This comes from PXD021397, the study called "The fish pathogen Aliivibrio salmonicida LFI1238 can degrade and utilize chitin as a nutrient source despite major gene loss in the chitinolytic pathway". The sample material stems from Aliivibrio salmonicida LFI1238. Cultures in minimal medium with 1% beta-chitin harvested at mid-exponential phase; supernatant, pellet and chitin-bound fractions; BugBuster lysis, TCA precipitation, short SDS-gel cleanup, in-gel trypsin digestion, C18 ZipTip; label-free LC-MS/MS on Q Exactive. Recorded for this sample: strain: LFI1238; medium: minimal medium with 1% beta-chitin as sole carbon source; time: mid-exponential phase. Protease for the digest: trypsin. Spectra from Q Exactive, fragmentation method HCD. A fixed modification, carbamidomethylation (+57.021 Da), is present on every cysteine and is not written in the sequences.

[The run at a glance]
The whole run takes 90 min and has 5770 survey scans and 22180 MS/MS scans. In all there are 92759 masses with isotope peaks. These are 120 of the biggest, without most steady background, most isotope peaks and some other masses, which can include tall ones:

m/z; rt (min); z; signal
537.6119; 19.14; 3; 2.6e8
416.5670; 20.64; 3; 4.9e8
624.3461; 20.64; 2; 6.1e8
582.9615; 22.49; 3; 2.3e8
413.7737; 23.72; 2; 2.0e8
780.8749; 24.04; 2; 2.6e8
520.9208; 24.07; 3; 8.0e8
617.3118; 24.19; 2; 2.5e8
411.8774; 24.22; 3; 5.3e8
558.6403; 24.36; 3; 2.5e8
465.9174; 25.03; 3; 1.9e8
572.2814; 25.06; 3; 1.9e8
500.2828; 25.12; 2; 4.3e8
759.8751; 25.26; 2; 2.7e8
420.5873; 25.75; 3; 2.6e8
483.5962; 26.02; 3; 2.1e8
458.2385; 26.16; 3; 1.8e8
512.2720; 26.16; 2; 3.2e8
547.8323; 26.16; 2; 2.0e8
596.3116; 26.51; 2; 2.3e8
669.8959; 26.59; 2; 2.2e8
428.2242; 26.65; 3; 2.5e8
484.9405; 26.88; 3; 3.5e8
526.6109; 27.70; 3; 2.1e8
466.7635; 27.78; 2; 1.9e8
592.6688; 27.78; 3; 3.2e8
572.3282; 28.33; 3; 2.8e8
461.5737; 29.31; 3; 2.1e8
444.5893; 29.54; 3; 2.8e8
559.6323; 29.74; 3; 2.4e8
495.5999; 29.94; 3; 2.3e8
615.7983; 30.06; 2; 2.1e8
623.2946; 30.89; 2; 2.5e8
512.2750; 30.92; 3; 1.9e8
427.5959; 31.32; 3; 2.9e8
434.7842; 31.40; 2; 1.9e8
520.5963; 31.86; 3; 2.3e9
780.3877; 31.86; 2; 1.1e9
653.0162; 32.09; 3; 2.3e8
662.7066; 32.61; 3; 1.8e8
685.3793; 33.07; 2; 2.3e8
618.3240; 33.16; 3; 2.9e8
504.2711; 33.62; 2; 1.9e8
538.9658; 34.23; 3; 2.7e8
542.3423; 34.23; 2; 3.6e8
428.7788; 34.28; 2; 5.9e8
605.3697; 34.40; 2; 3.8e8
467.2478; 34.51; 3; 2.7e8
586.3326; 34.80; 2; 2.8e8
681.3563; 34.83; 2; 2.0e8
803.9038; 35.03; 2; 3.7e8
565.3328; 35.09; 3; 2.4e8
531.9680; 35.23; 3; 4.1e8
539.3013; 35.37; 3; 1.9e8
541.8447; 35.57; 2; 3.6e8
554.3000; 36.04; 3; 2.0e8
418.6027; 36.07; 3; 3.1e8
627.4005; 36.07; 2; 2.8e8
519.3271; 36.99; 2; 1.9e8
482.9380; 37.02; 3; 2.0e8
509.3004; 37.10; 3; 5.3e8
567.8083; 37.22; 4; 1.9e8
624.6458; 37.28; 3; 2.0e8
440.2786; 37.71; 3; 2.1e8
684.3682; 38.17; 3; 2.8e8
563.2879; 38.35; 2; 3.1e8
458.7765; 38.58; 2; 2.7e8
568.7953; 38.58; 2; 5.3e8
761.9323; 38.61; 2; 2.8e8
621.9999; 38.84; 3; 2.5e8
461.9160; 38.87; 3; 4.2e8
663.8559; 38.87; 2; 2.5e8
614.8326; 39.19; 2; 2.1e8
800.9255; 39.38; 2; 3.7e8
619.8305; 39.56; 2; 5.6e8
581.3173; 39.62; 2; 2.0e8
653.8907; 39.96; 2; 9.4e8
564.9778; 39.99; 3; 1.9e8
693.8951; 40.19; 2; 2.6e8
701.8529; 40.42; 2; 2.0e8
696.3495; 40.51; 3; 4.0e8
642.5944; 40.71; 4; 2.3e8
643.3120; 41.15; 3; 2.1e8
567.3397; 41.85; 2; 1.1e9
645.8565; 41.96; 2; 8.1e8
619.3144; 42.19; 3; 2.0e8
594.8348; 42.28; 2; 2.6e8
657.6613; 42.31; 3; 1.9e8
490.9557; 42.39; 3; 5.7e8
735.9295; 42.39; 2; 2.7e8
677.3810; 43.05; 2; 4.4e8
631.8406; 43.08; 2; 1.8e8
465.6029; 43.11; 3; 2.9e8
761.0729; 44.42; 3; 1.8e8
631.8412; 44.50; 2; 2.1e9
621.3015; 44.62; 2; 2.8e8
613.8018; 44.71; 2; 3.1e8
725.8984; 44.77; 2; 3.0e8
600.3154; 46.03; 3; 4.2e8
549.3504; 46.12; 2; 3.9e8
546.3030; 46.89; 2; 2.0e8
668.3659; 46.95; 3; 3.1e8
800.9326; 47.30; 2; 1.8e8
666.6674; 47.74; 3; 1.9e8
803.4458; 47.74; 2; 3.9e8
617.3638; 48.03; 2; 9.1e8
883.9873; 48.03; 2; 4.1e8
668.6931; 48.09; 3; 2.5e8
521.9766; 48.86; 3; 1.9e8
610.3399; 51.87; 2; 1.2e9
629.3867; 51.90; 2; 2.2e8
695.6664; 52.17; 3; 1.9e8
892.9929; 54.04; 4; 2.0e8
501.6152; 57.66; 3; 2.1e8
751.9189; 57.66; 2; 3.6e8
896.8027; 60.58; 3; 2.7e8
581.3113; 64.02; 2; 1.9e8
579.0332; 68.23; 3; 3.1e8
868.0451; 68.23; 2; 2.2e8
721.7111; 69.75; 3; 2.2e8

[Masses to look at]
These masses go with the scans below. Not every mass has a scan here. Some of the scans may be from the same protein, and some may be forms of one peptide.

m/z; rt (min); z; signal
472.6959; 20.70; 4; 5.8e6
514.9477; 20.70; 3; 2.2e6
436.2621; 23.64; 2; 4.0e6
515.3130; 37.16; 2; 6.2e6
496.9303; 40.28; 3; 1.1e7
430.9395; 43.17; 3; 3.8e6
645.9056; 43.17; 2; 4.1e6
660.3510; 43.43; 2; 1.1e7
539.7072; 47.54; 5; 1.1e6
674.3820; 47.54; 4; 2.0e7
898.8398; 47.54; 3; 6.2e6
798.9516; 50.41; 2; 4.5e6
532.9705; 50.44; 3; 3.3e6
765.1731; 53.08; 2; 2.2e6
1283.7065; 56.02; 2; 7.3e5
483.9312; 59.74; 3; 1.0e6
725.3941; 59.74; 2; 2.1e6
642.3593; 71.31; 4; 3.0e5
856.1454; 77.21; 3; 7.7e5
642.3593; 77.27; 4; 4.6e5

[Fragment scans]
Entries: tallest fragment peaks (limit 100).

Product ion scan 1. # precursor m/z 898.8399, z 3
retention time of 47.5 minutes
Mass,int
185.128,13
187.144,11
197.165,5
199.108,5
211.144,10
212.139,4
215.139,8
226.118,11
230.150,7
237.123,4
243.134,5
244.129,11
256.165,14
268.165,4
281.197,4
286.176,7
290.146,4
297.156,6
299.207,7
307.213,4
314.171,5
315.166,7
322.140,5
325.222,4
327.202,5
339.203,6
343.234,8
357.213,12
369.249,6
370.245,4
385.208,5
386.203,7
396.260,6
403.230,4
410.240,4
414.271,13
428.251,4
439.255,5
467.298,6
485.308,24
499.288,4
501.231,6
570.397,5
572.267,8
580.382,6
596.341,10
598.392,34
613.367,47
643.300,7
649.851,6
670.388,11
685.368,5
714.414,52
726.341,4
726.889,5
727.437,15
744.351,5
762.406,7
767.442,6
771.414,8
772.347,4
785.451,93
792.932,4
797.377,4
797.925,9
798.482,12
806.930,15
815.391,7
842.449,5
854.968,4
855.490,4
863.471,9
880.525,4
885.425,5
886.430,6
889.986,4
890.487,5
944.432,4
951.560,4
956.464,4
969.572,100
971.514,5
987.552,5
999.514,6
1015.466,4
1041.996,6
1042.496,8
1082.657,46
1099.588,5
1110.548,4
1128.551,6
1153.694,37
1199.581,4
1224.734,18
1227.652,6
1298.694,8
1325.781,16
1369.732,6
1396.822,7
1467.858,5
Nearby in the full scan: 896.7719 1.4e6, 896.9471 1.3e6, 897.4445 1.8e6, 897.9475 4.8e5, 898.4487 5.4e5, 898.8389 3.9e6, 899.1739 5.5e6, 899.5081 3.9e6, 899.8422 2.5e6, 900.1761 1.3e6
Marked peaks: 290.146 y2, 403.230 y3, 613.367 y5, 714.414 y6, 785.451 y7, 969.572 y9, 1082.657 y10, 1153.694 y11, 1224.734 y12, 1325.781 y13, 1396.822 y14, 1467.858 y15, 230.150 b2, 343.234 b3, 414.271 b4, 485.308 b5, 598.392 b6, 727.437 b7, 855.490 b9, 428.251 b9²⁺, 1227.652 b12, 1298.694 b13, 649.851 b13²⁺, 1369.732 b14, 685.368 b14²⁺, 771.414 b16²⁺, 806.930 b17²⁺, 863.471 b18²⁺, 386.203 y3-NH3, 499.288 y4-NH3, 596.341 y5-NH3, 767.442 y7-H2O, 880.525 y8-H2O, 951.560 y9-H2O, 212.139 b2-H2O, 325.222 b3-H2O, 396.260 b4-H2O, 467.298 b5-H2O, 580.382 b6-H2O, 726.889 b15-H2O²⁺, 762.406 b16-H2O²⁺, 797.925 b17-H2O²⁺, 889.986 b19-H2O²⁺, 570.397 a6, 185.128 int IA, 187.144 int TI-CO, 199.108 int TP, 211.144 int PL, 215.139 int TI, 243.134 int IE, 244.129 int DK, 256.165 int IAA, 268.165 int TIA-H2O, 286.176 int TIA, 314.171 int AIE, 315.166 int AATA, 327.202 int AALA, 357.213 int TIAA, 369.249 int IAAI, 385.208 int AAIE, 439.255 int PLLD, 890.487 b19-H2O²⁺+i
Proposed peptides:
1. KTIAAIEAGDKEAATAALAIATPLLDR - 0.99
Protein: Small ribosomal subunit protein bS20 (rpsT, B6EMY3)

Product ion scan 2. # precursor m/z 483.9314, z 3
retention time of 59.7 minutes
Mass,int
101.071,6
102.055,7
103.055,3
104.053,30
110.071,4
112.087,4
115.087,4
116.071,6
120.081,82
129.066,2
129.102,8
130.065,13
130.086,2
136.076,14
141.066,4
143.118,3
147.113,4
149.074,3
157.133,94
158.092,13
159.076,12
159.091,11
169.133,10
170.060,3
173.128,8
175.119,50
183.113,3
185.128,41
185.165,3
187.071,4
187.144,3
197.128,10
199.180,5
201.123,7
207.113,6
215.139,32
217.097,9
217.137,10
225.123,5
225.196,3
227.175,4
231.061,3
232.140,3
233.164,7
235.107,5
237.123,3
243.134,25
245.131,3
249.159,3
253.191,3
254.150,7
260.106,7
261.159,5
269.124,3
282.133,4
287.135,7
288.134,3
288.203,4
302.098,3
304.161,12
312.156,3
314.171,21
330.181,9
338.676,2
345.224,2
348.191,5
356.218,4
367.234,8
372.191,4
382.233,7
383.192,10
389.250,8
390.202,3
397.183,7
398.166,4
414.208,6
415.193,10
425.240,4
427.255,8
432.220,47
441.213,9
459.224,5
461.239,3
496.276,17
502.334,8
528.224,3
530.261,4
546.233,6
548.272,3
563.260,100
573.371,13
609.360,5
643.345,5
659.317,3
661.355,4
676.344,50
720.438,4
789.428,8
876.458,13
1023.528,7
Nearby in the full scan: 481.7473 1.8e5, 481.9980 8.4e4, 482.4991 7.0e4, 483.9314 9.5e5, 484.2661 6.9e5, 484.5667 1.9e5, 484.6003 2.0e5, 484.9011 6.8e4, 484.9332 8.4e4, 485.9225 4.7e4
Marked peaks: 175.119 y1, 304.161 y2, 432.220 y3, 563.260 y4, 282.133 y4²⁺, 676.344 y5, 338.676 y5²⁺, 789.428 y6, 876.458 y7, 1023.528 y8, 185.128 b2, 314.171 b3, 427.255 b4, 661.355 b6, 158.092 y1-NH3, 287.135 y2-NH3, 414.208 y3-H2O, 415.193 y3-NH3, 546.233 y4-NH3, 659.317 y5-NH3, 643.345 b6-H2O, 157.133 a2, 173.128 int SL-CO, 183.113 int SL-H2O, 199.180 int LL-CO, 201.123 int SL, 207.113 int FS-CO, 215.139 int IE-CO, 217.097 int FS-H2O, 217.137 int LM-CO, 225.123 int IE-H2O, 227.175 int LL, 233.164 int LF-CO, 235.107 int FS, 243.134 int IE, 245.131 int LM, 260.106 int MQ, 261.159 int LF, 330.181 int LFS-H2O, 348.191 int LFS, 356.218 int IEL, 372.191 int ELF-H2O, 390.202 int ELF, 101.071 Imm-Q, 102.055 Imm-E, 104.053 Imm-M, 112.087 Imm-R-NH3, 120.081 Imm-F
Proposed peptides:
1. AIELFSLLMQER - 0.99
Protein: Ribonucleoside-diphosphate reductase (nrdA, B6EN43)
Likely also present: DADDEWFALTLR, 3+, precursor 484.57. Ions: 187.071 b2, 288.203 y2, 302.098 b3, 389.250 y3, 502.334 y4, 573.371 y5, 720.438 y6

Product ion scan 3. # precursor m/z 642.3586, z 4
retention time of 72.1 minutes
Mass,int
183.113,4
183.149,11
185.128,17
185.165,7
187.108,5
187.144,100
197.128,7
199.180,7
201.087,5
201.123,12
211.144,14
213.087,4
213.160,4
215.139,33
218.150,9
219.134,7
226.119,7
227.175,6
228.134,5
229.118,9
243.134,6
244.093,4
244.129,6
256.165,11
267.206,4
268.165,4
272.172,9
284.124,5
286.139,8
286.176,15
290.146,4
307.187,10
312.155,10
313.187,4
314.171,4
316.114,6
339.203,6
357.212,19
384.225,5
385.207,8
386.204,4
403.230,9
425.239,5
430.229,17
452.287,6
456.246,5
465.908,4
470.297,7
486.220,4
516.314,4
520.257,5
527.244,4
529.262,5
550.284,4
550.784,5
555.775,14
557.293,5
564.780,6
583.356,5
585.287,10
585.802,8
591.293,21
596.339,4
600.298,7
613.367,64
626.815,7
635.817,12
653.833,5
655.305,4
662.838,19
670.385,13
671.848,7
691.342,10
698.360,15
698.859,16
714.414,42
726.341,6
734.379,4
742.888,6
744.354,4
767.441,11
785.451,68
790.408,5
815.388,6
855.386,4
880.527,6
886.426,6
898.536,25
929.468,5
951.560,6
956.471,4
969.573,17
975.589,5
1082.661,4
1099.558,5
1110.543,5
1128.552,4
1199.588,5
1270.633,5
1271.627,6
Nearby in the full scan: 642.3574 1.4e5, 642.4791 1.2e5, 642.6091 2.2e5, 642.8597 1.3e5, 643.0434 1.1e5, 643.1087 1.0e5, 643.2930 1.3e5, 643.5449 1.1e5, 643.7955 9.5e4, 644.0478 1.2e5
Compared with scan 1, the neutral mass is about 128.09 Da lighter. Recurring here: scan 1's y2, y3, y5, y6, y7, y9 and y10. Moved by the same mass: that scan's b3 to 215.139 (b2 here), b4 to 286.176 (b3 here), b5 to 357.212 (b4 here), b6 to 470.297 (b5 here), b12 to 1099.558 (b11 here).
Marked peaks: 290.146 y2, 403.230 y3, 516.314 y4, 613.367 y5, 307.187 y5²⁺, 714.414 y6, 785.451 y7, 898.536 y8, 969.573 y9, 1082.661 y10, 215.139 b2, 286.176 b3, 357.212 b4, 470.297 b5, 1099.558 b11, 550.284 b11²⁺, 585.802 b12²⁺, 671.848 b14²⁺, 742.888 b16²⁺, 386.204 y3-NH3, 596.339 y5-NH3, 767.441 y7-H2O, 384.225 y7-H2O²⁺, 880.527 y8-H2O, 951.560 y9-H2O, 197.128 b2-H2O, 268.165 b3-H2O, 339.203 b4-H2O, 452.287 b5-H2O, 662.838 b14-H2O²⁺, 698.360 b15-H2O²⁺, 187.144 a2, 183.149 int PL-CO, 185.128 int IA, 199.180 int LL-CO, 201.087 int EA, 201.123 int LD-CO, 211.144 int PL, 227.175 int LL, 229.118 int LD, 243.134 int IE, 244.093 int AGD, 244.129 int DK, 256.165 int IAA, 314.171 int AIE, 385.207 int AAIE, 550.784 b11²⁺+i, 698.859 b15-H2O²⁺+i
Proposed peptides:
1. TIAAIEAGDKEAATAALAIATPLLDR - 0.99
Protein: Small ribosomal subunit protein bS20 (rpsT, B6EMY3)

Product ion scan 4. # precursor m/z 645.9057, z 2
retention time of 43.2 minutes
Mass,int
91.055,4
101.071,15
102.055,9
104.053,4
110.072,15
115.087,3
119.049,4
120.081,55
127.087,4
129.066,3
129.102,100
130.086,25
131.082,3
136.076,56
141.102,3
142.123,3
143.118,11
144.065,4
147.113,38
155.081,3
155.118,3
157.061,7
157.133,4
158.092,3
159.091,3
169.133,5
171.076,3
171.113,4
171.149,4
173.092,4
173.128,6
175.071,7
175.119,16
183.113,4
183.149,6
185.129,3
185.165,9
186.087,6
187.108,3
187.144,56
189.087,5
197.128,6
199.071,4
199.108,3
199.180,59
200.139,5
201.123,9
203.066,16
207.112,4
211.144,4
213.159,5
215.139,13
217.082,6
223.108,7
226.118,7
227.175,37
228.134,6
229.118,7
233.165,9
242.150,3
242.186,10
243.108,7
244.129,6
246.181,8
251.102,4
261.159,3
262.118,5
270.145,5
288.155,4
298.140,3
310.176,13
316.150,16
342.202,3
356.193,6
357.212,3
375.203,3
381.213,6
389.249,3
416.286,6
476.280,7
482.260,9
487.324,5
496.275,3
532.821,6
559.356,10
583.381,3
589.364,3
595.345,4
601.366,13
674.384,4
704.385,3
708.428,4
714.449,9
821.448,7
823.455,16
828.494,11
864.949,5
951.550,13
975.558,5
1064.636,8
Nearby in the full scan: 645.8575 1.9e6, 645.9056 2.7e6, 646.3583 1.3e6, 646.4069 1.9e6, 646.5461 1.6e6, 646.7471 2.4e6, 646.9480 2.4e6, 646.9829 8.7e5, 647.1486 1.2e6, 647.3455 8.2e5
Marked peaks: 147.113 y1, 310.176 y2, 381.213 y3, 482.260 y4, 595.345 y5, 708.428 y6, 823.455 y7, 951.550 y8, 476.280 y8²⁺, 1064.636 y9, 532.821 y9²⁺, 589.364 y10²⁺, 227.175 b2, 583.381 b5, 129.102 y1-H2O, 130.086 y1-NH3, 199.180 a2, 342.202 int DLL, 357.212 int LKD, 136.076 Imm-Y
Proposed peptides:
1. LLLKDLLTAYK - 0.99
Protein: Ribonucleoside-diphosphate reductase (nrdA, B6EN43)

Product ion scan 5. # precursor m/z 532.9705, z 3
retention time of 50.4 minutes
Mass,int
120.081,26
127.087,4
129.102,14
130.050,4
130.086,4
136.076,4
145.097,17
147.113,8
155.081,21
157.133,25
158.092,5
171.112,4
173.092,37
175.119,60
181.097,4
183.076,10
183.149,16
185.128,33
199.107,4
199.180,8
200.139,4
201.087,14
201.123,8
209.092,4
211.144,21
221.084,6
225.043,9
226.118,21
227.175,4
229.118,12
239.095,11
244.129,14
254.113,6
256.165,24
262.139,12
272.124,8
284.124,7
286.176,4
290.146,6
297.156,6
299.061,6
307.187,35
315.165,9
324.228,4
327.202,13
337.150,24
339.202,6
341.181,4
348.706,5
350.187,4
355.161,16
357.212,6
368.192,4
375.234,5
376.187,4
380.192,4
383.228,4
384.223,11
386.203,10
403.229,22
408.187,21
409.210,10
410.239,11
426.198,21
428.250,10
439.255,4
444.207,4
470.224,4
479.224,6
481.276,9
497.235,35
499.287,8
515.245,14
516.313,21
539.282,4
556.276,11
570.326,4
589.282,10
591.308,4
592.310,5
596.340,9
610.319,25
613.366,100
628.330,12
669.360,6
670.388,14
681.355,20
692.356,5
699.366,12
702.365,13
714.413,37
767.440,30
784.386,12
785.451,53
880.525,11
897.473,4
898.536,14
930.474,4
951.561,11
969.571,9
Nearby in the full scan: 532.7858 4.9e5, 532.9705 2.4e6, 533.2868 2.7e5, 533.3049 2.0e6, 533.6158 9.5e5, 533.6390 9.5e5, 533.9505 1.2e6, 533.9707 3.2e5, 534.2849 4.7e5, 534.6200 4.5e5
Against scan 3, the neutral mass is about 969.52 Da lighter. Shared peaks include that scan's y3, y4, y5, y5²⁺, y6, y7, y8 and y9.
Marked peaks: 175.119 y1, 290.146 y2, 403.229 y3, 516.313 y4, 613.366 y5, 307.187 y5²⁺, 714.413 y6, 785.451 y7, 898.536 y8, 969.571 y9, 201.087 b2, 272.124 b3, 444.207 b5, 515.245 b6, 628.330 b7, 699.366 b8, 158.092 y1-NH3, 386.203 y3-NH3, 499.287 y4-NH3, 596.340 y5-NH3, 348.706 y6-H2O²⁺, 767.440 y7-H2O, 384.223 y7-H2O²⁺, 880.525 y8-H2O, 951.561 y9-H2O, 183.076 b2-H2O, 254.113 b3-H2O, 355.161 b4-H2O, 426.198 b5-H2O, 497.235 b6-H2O, 610.319 b7-H2O, 681.355 b8-H2O, 173.092 a2, 244.129 a3, 157.133 int AL-CO, 171.112 int TP-CO, 181.097 int TP-H2O, 183.149 int PL-CO, 185.128 int AL, 199.107 int TP, 199.180 int LL-CO, 201.123 int LD-CO, 211.144 int PL, 227.175 int LL, 229.118 int LD, 256.165 int AAL, 286.176 int IAT, 315.165 int AATA, 324.228 int PLL, 327.202 int AALA, 357.212 int TAAL, 383.228 int IATP, 439.255 int PLLD
Proposed peptides:
1. EAATAALAIATPLLDR - 0.99
Protein: Small ribosomal subunit protein bS20 (rpsT, B6EMY3)
Likely also present: KTTEEILDLFFDK, 3+, precursor 533.62. Ions: 147.113 y1, 262.139 y2, 409.210 y3, 556.276 y4, 589.282 b5, 669.360 y5, 702.365 b6, 784.386 y6, 897.473 y7, 930.474 b8

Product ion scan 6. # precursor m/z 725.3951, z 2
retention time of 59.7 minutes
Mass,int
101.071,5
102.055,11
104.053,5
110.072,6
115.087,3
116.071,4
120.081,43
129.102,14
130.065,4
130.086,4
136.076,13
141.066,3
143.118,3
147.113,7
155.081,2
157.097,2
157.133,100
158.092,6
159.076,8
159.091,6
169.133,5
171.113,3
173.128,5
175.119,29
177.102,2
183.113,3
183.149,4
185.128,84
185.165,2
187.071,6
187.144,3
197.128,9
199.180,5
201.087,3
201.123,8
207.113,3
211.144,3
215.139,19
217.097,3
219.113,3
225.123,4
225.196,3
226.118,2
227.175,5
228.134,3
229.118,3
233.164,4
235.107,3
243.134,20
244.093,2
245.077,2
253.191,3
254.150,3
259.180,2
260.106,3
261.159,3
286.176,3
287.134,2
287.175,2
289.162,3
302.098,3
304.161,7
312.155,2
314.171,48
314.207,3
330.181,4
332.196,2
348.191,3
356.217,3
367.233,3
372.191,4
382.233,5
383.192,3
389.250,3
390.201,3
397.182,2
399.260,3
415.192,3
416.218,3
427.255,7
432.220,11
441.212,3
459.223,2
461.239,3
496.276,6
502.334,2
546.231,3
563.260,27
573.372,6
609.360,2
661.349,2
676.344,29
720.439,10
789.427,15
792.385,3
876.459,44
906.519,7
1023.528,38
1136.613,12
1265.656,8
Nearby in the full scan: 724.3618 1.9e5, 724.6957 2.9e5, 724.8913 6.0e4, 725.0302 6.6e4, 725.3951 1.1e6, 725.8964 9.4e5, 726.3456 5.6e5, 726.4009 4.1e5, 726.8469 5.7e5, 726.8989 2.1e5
The same neutral mass as scan 2, in a different charge state and at about the same time. The peaks in common include that scan's y1, y2, y3, y4, y5, y6, y7 and y8.
Marked peaks: 175.119 y1, 304.161 y2, 432.220 y3, 563.260 y4, 676.344 y5, 789.427 y6, 876.459 y7, 1023.528 y8, 1136.613 y9, 1265.656 y10, 185.128 b2, 314.171 b3, 427.255 b4, 661.349 b6, 158.092 y1-NH3, 287.134 y2-NH3, 415.192 y3-NH3, 546.231 y4-NH3, 157.133 a2, 286.176 a3, 399.260 a4, 173.128 int SL-CO, 183.113 int SL-H2O, 199.180 int LL-CO, 201.123 int SL, 207.113 int FS-CO, 215.139 int IE-CO, 217.097 int FS-H2O, 225.123 int IE-H2O, 227.175 int LL, 233.164 int LF-CO, 235.107 int FS, 243.134 int IE, 260.106 int MQ, 261.159 int LF, 314.207 int SLL, 330.181 int LFS-H2O, 348.191 int LFS, 356.217 int IEL, 372.191 int ELF-H2O, 390.201 int ELF, 101.071 Imm-Q, 102.055 Imm-E, 104.053 Imm-M, 120.081 Imm-F
Proposed peptides:
1. AIELFSLLMQER - 0.99
Protein: Ribonucleoside-diphosphate reductase (nrdA, B6EN43)
Likely also present: DADDEWFALTLR, 2+, precursor 726.34. Ions: 187.071 b2, 302.098 b3, 389.250 y3, 502.334 y4, 573.372 y5, 720.439 y6, 906.519 y7

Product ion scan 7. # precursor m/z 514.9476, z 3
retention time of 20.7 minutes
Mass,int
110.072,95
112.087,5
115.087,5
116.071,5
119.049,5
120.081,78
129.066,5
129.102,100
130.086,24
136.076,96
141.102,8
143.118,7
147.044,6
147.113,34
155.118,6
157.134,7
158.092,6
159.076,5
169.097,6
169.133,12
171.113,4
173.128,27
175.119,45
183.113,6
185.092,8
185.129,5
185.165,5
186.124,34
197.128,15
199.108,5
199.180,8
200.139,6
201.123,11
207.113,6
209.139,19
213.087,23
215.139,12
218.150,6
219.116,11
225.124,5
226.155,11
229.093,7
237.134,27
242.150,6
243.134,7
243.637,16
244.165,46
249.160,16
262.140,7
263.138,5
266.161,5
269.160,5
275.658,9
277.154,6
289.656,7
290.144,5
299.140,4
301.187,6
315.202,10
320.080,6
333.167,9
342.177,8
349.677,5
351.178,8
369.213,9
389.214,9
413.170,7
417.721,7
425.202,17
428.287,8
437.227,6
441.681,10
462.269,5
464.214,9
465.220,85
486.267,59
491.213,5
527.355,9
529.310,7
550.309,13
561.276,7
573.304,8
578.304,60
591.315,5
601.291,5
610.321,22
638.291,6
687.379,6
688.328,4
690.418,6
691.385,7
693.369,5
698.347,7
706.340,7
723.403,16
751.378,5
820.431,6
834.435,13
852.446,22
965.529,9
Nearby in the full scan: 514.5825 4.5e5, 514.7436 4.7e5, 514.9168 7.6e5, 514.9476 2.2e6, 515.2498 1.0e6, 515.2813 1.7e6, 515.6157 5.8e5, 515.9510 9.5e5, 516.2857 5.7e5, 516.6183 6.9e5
Marked peaks: 147.113 y1, 262.140 y2, 425.202 y3, 277.154 y4²⁺, 610.321 y5, 723.403 y6, 852.446 y7, 965.529 y8, 237.134 b2, 351.178 b3, 465.220 b4, 578.304 b5, 289.656 b5²⁺, 691.385 b6, 820.431 b7, 129.102 y1-H2O, 130.086 y1-NH3, 834.435 y7-H2O, 417.721 y7-H2O²⁺, 333.167 b3-H2O, 561.276 b5-NH3, 209.139 a2, 437.227 a4, 550.309 a5, 342.177 int NNL, 462.269 int LGKY, 464.214 int GKYD, 110.072 Imm-H, 136.076 Imm-Y
Proposed peptides:
1. HVNNLIELGKYDK - 0.99
Protein: Ribonucleoside-diphosphate reductase (nrdA, B6EN43)

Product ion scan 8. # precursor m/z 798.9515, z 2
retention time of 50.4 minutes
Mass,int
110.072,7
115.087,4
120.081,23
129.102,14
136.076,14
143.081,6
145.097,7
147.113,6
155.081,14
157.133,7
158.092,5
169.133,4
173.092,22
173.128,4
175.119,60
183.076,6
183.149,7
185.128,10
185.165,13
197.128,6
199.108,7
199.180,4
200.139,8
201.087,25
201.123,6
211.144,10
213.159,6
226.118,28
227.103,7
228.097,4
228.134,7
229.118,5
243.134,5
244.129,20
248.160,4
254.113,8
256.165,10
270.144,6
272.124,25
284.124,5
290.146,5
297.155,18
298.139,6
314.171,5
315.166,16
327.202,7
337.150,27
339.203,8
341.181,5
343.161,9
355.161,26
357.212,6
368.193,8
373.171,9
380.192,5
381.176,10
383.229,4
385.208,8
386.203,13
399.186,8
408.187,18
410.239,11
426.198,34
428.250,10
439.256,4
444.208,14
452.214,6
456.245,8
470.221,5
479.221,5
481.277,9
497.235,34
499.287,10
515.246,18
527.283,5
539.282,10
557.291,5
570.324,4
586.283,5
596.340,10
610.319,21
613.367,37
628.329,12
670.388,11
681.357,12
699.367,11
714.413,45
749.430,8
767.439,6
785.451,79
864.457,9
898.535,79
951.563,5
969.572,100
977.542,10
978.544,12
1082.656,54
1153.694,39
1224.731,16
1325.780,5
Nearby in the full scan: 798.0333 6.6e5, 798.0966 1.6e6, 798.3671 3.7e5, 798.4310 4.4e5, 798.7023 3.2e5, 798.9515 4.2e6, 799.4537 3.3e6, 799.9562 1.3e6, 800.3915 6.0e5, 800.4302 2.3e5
The same neutral mass as scan 5, at another charge and at about the same time. The peaks in common include scan 5's b8, y1, y2, y5, y6, y7, y8 and y9.
Marked peaks: 175.119 y1, 290.146 y2, 613.367 y5, 714.413 y6, 785.451 y7, 898.535 y8, 969.572 y9, 1082.656 y10, 1153.694 y11, 1224.731 y12, 1325.780 y13, 201.087 b2, 272.124 b3, 373.171 b4, 444.208 b5, 515.246 b6, 628.329 b7, 699.367 b8, 158.092 y1-NH3, 386.203 y3-NH3, 499.287 y4-NH3, 596.340 y5-NH3, 767.439 y7-H2O, 951.563 y9-H2O, 183.076 b2-H2O, 254.113 b3-H2O, 355.161 b4-H2O, 426.198 b5-H2O, 497.235 b6-H2O, 610.319 b7-H2O, 681.357 b8-H2O, 173.092 a2, 244.129 a3, 115.087 int AA-CO, 143.081 int AA, 157.133 int AL-CO, 183.149 int PL-CO, 185.128 int AL, 199.108 int TP, 201.123 int LD-CO, 211.144 int PL, 229.118 int LD, 256.165 int AAL, 270.144 int ATP, 315.166 int AATA, 327.202 int AALA, 357.212 int TAAL, 383.229 int IATP, 439.256 int PLLD
Proposed peptides:
1. EAATAALAIATPLLDR - 0.99
Protein: Small ribosomal subunit protein bS20 (rpsT, B6EMY3)

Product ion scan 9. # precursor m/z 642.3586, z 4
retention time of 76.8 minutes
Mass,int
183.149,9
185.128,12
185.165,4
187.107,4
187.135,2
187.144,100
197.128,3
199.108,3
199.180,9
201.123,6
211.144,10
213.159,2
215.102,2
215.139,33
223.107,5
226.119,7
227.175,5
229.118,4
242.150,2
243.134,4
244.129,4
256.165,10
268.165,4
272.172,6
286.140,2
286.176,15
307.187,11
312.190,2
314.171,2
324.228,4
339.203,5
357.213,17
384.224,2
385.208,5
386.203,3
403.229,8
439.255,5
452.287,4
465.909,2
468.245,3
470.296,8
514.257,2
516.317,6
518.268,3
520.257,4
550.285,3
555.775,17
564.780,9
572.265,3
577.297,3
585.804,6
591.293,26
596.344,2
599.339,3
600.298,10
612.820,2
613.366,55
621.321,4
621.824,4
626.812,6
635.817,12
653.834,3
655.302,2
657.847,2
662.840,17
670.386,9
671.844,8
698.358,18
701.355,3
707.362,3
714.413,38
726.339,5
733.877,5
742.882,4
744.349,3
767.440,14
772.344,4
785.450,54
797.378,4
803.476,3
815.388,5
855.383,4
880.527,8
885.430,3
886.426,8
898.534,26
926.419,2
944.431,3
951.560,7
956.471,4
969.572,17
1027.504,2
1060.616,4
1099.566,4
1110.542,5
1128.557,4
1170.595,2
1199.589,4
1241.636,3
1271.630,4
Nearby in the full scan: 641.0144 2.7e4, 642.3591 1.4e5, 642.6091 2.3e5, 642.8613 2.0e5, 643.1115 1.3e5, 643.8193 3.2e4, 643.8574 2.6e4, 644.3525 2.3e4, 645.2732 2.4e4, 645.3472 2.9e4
Same precursor as scan 3, but 5 min later. Recurring here: scan 3's y3, y4, y5, y5²⁺, y6, y7, y8 and y9.
Marked peaks: 403.229 y3, 516.317 y4, 613.366 y5, 307.187 y5²⁺, 714.413 y6, 785.450 y7, 898.534 y8, 969.572 y9, 215.139 b2, 286.176 b3, 357.213 b4, 470.296 b5, 599.339 b6, 1099.566 b11, 550.285 b11²⁺, 1170.595 b12, 585.804 b12²⁺, 1241.636 b13, 621.321 b13²⁺, 671.844 b14²⁺, 707.362 b15²⁺, 742.882 b16²⁺, 386.203 y3-NH3, 596.344 y5-NH3, 767.440 y7-H2O, 384.224 y7-H2O²⁺, 880.527 y8-H2O, 951.560 y9-H2O, 197.128 b2-H2O, 268.165 b3-H2O, 339.203 b4-H2O, 452.287 b5-H2O, 662.840 b14-H2O²⁺, 698.358 b15-H2O²⁺, 733.877 b16-H2O²⁺, 187.144 a2, 183.149 int PL-CO, 185.128 int IA, 199.108 int TP, 199.180 int LL-CO, 201.123 int LD-CO, 211.144 int PL, 227.175 int LL, 229.118 int LD, 243.134 int IE, 244.129 int DK, 256.165 int IAA, 312.190 int TPL, 314.171 int AIE, 324.228 int PLL, 385.208 int AAIE, 439.255 int PLLD, 621.824 b13²⁺+i
Proposed peptides:
1. TIAAIEAGDKEAATAALAIATPLLDR - 0.99
Protein: Small ribosomal subunit protein bS20 (rpsT, B6EMY3)

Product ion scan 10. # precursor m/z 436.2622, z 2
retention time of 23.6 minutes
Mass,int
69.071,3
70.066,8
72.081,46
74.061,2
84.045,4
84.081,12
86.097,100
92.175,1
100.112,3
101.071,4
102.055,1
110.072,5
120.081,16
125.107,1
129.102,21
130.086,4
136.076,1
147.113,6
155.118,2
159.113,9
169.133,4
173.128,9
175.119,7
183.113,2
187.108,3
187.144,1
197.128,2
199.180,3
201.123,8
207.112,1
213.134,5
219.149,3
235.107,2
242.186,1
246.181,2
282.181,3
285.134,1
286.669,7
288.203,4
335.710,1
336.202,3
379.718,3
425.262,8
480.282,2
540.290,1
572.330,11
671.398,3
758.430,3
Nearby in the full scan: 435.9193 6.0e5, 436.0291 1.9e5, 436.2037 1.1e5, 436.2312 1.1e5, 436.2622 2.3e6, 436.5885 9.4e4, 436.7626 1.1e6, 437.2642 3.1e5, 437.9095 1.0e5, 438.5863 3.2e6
Marked peaks: 175.119 y1, 288.203 y2, 425.262 y3, 572.330 y4, 286.669 y4²⁺, 671.398 y5, 336.202 y5²⁺, 758.430 y6, 379.718 y6²⁺, 201.123 b2, 183.113 b2-H2O, 282.181 b3-H2O, 173.128 a2, 159.113 int SV-CO, 187.108 int SV, 285.134 int FH, 72.081 Imm-V, 86.097 Imm-L/I, 110.072 Imm-H, 120.081 Imm-F
Proposed peptides:
1. LSVFHLR - 0.99
Protein: Ribonucleoside-diphosphate reductase (nrdA, B6EN43)

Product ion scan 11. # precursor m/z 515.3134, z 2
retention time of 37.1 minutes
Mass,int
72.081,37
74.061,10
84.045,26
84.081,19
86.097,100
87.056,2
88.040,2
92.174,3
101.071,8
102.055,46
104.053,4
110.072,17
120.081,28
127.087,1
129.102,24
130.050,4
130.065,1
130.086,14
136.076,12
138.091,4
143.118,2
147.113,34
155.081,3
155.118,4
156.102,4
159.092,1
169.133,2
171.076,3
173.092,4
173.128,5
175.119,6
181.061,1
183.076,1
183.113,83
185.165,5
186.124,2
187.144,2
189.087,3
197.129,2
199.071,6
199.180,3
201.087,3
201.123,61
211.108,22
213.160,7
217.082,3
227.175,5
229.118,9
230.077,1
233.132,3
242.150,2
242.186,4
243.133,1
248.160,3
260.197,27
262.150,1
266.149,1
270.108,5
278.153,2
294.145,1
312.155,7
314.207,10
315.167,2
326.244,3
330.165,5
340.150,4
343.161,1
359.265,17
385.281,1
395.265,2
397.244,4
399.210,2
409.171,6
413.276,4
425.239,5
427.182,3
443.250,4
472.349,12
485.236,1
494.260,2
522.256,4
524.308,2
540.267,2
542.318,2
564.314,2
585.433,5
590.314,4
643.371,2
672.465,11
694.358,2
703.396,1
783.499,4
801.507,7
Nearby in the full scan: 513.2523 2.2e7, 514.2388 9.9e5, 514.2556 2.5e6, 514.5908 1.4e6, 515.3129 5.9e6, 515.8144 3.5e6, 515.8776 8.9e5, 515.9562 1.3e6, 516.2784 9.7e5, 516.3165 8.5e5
Marked peaks: 147.113 y1, 260.197 y2, 359.265 y3, 472.349 y4, 585.433 y5, 672.465 y6, 801.507 y7, 229.118 b2, 129.102 y1-H2O, 130.086 y1-NH3, 242.186 y2-H2O, 783.499 y7-H2O, 211.108 b2-H2O, 340.150 b3-H2O, 427.182 b4-H2O, 540.267 b5-H2O, 102.055 a1, 201.123 a2, 330.165 a3, 185.165 int LV-CO, 189.087 int ES-CO, 199.071 int ES-H2O, 199.180 int LL-CO, 213.160 int LV, 217.082 int ES, 227.175 int LL, 314.207 int SLL, 326.244 int LLV, 413.276 int SLLV, 443.250 int ESLL, 72.081 Imm-V, 84.045 Imm-E-H2O, 84.081 Imm-K-NH3, 86.097 Imm-L/I
Proposed peptides:
1. EVESLLVLK - 0.99
Protein: Ribonucleoside-diphosphate reductase (nrdA, B6EN43)

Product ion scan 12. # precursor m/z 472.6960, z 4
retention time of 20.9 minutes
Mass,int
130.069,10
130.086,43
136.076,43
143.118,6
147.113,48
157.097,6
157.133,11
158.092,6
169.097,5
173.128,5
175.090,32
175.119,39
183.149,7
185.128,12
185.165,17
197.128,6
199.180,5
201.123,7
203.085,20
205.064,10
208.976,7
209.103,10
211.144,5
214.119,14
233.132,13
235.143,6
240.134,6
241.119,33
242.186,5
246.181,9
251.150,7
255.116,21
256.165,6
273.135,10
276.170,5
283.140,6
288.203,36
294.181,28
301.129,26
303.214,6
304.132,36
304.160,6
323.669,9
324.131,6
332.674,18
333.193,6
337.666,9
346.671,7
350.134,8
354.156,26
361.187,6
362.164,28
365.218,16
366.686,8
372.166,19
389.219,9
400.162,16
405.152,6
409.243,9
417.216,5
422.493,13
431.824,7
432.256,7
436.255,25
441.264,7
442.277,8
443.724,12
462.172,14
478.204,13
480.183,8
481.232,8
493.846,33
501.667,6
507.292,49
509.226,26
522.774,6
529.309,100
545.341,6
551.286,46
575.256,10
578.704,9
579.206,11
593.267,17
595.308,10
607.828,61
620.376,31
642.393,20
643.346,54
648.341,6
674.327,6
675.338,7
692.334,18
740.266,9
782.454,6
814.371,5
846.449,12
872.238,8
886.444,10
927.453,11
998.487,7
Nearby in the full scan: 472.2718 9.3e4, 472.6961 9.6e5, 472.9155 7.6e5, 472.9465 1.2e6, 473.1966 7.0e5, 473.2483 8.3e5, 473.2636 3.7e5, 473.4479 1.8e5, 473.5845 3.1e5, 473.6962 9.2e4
Marked peaks: -
Proposed peptides: unidentified

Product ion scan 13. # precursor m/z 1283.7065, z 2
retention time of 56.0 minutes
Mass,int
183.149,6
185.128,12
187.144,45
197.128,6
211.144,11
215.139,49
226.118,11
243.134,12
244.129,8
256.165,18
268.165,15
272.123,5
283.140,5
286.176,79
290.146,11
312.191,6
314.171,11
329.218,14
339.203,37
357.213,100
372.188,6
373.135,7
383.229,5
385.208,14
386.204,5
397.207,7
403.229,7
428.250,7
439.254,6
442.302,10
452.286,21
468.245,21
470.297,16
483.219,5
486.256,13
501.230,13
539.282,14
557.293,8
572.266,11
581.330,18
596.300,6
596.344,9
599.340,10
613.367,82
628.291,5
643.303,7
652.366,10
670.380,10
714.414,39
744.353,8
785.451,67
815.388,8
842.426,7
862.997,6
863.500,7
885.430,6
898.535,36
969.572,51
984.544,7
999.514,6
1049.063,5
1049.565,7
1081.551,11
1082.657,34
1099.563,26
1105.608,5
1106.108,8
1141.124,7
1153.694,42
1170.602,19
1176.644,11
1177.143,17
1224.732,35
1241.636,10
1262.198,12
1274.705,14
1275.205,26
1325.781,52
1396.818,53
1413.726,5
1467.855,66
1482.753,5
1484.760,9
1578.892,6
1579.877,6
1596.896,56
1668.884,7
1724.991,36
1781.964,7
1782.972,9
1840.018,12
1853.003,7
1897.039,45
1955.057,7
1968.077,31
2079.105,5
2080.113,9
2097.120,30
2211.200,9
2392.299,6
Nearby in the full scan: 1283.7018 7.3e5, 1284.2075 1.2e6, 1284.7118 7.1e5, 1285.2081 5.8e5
The same neutral mass as scan 3, in a different charge state, but 16 min earlier. Shared peaks include that scan's y2, y3, y5, y6, y7, y8, y9 and y10.
Marked peaks: 290.146 y2, 403.229 y3, 613.367 y5, 714.414 y6, 785.451 y7, 898.535 y8, 969.572 y9, 1082.657 y10, 1153.694 y11, 1224.732 y12, 1325.781 y13, 1396.818 y14, 1467.855 y15, 1596.896 y16, 1724.991 y17, 862.997 y17²⁺, 1840.018 y18, 1897.039 y19, 1968.077 y20, 984.544 y20²⁺, 2097.120 y21, 1049.063 y21²⁺, 1105.608 y22²⁺, 1141.124 y23²⁺, 1176.644 y24²⁺, 215.139 b2, 286.176 b3, 357.213 b4, 470.297 b5, 599.340 b6, 670.380 b7, 842.426 b9, 1099.563 b11, 1170.602 b12, 1241.636 b13, 1413.726 b15, 1484.760 b16, 1668.884 b18, 1781.964 b19, 1853.003 b20, 2392.299 b25, 386.204 y3-NH3, 596.344 y5-NH3, 1578.892 y16-H2O, 1579.877 y16-NH3, 2079.105 y21-H2O, 197.128 b2-H2O, 268.165 b3-H2O, 339.203 b4-H2O, 452.286 b5-H2O, 581.330 b6-H2O, 652.366 b7-H2O, 1081.551 b11-H2O, 187.144 a2, 329.218 a4, 442.302 a5, 1274.705 parent-H2O²⁺, 1275.205 parent-NH3²⁺, 183.149 int PL-CO, 185.128 int IA, 211.144 int PL, 243.134 int IE, 244.129 int DK, 256.165 int IAA, 272.123 int EAA, 312.191 int TPL, 314.171 int AIE, 372.188 int AGDK, 373.135 int EAGD, 383.229 int IATP, 385.208 int AAIE, 439.254 int PLLD, 863.500 y17²⁺+i, 1049.565 y21²⁺+i, 1106.108 y22²⁺+i, 1177.143 y24²⁺+i, 1782.972 b19+i, 2080.113 y21-H2O+i
Proposed peptides:
1. TIAAIEAGDKEAATAALAIATPLLDR - 0.99
Protein: Small ribosomal subunit protein bS20 (rpsT, B6EMY3)

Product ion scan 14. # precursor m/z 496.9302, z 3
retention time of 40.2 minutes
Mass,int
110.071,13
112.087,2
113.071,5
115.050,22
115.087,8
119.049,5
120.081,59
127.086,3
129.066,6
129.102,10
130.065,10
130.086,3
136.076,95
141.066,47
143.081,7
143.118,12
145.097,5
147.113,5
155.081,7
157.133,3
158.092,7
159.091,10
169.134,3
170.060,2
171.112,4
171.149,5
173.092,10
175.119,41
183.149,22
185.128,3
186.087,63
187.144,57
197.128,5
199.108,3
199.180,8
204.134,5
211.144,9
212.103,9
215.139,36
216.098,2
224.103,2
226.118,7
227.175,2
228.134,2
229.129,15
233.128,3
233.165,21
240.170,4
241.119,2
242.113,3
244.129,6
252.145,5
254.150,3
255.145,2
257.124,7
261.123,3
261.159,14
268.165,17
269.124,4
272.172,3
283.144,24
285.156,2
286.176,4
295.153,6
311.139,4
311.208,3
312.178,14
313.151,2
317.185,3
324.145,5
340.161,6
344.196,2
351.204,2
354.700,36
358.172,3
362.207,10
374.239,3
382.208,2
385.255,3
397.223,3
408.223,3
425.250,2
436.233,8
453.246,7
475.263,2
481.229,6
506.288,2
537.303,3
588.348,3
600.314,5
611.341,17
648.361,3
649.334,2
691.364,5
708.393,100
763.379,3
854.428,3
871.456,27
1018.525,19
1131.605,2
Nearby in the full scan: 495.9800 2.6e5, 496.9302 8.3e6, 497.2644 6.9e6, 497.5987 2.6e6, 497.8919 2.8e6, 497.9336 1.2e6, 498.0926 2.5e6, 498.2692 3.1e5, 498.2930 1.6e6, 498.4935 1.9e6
Marked peaks: 175.119 y1, 312.178 y2, 611.341 y4, 708.393 y5, 354.700 y5²⁺, 871.456 y6, 436.233 y6²⁺, 1018.525 y7, 1131.605 y8, 115.050 b2, 186.087 b3, 257.124 b4, 358.172 b5, 295.153 y2-NH3, 481.229 y3-NH3, 241.119 y3-NH3²⁺, 691.364 y5-NH3, 854.428 y6-NH3, 340.161 b5-H2O, 453.246 b6-H2O, 600.314 b7-H2O, 763.379 b8-H2O, 158.092 a3, 229.129 a4, 115.087 int AA-CO, 129.066 int GA, 143.081 int AA, 145.097 int AT-CO, 155.081 int AT-H2O, 173.092 int AT, 183.149 int PI-CO, 187.144 int TL-CO, 197.128 int TL-H2O, 211.144 int PI, 215.139 int TL, 226.118 int AAT-H2O, 233.128 int YP-CO, 233.165 int LF-CO, 244.129 int AAT, 261.123 int YP, 261.159 int LF, 268.165 int ATL-H2O, 283.144 int FY-CO, 286.176 int ATL, 311.139 int FY, 324.145 int WH, 344.196 int TLF-H2O, 362.207 int TLF, 397.223 int PIW, 110.071 Imm-H, 112.087 Imm-R-NH3, 120.081 Imm-F, 136.076 Imm-Y, 159.091 Imm-W
Proposed peptides:
1. GGAATLFYPIWHR - 0.99
Protein: Ribonucleoside-diphosphate reductase (nrdA, B6EN43)

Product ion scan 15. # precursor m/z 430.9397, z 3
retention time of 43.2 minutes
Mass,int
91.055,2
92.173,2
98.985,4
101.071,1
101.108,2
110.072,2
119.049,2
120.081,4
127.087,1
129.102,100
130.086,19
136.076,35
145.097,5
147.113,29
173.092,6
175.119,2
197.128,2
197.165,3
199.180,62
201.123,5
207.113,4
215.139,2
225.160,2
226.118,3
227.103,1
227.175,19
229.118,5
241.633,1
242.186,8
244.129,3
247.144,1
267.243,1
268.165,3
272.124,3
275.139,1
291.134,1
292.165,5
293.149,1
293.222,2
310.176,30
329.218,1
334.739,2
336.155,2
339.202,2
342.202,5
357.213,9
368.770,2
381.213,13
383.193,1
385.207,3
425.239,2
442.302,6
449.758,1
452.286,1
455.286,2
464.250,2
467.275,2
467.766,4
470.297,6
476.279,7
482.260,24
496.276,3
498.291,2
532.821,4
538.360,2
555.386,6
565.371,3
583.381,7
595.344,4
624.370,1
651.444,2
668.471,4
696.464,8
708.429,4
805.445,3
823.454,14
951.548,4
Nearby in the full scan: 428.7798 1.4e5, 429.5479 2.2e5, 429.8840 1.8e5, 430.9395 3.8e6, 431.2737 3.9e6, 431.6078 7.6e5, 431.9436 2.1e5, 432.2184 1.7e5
Same neutral mass as scan 4, at another charge and at about the same time. Recurring here: that scan's y3, y4, y5, y6, y7, y8, y8²⁺ and y9²⁺.
Marked peaks: 147.113 y1, 310.176 y2, 381.213 y3, 482.260 y4, 241.633 y4²⁺, 595.344 y5, 708.429 y6, 823.454 y7, 951.548 y8, 476.279 y8²⁺, 532.821 y9²⁺, 227.175 b2, 583.381 b5, 696.464 b6, 129.102 y1-H2O, 130.086 y1-NH3, 292.165 y2-H2O, 293.149 y2-NH3, 464.250 y4-H2O, 805.445 y7-H2O, 467.275 y8-H2O²⁺, 467.766 y8-NH3²⁺, 565.371 b5-H2O, 199.180 a2, 555.386 a5, 668.471 a6, 145.097 int TA-CO, 173.092 int TA, 197.128 int LT-H2O, 201.123 int DL-CO, 215.139 int LT, 229.118 int DL, 242.186 int LK, 244.129 int KD, 336.155 int TAY, 342.202 int DLL, 357.213 int LKD, 470.297 int LLKD, 101.108 Imm-K, 136.076 Imm-Y
Proposed peptides:
1. LLLKDLLTAYK - 0.99
Protein: Ribonucleoside-diphosphate reductase (nrdA, B6EN43)

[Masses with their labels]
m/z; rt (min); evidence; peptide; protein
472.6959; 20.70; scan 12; unassigned; -
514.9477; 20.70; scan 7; HVNNLIELGKYDK; nrdA
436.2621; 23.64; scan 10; LSVFHLR; nrdA
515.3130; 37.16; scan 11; EVESLLVLK; nrdA
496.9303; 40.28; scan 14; GGAATLFYPIWHR; nrdA
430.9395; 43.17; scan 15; LLLKDLLTAYK; nrdA
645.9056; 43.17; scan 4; LLLKDLLTAYK; nrdA
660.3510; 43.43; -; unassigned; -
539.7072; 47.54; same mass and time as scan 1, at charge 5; KTIAAIEAGDKEAATAALAIATPLLDR; rpsT
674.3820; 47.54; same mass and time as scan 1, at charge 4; KTIAAIEAGDKEAATAALAIATPLLDR; rpsT
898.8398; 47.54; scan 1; KTIAAIEAGDKEAATAALAIATPLLDR; rpsT
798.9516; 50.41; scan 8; EAATAALAIATPLLDR; rpsT
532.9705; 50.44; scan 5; EAATAALAIATPLLDR; rpsT
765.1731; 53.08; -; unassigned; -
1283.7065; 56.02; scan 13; TIAAIEAGDKEAATAALAIATPLLDR; rpsT
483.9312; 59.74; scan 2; AIELFSLLMQER; nrdA
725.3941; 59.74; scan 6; AIELFSLLMQER; nrdA
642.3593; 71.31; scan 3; TIAAIEAGDKEAATAALAIATPLLDR; rpsT
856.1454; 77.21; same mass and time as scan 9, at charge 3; TIAAIEAGDKEAATAALAIATPLLDR; rpsT
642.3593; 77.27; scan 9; TIAAIEAGDKEAATAALAIATPLLDR; rpsT

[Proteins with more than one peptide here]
- Scans 1, 3, 5, 8, 9 and 13: 3 peptides of Small ribosomal subunit protein bS20 (rpsT, B6EMY3). These scans cover residues 34-60 of its 86 residues.
- Scans 2, 4, 6, 7, 10, 11, 14 and 15: 6 peptides of Ribonucleoside-diphosphate reductase (nrdA, B6EN43). These scans cover residues 84-90, 105-117, 299-320, 395-406 and 713-723 of its 758 residues.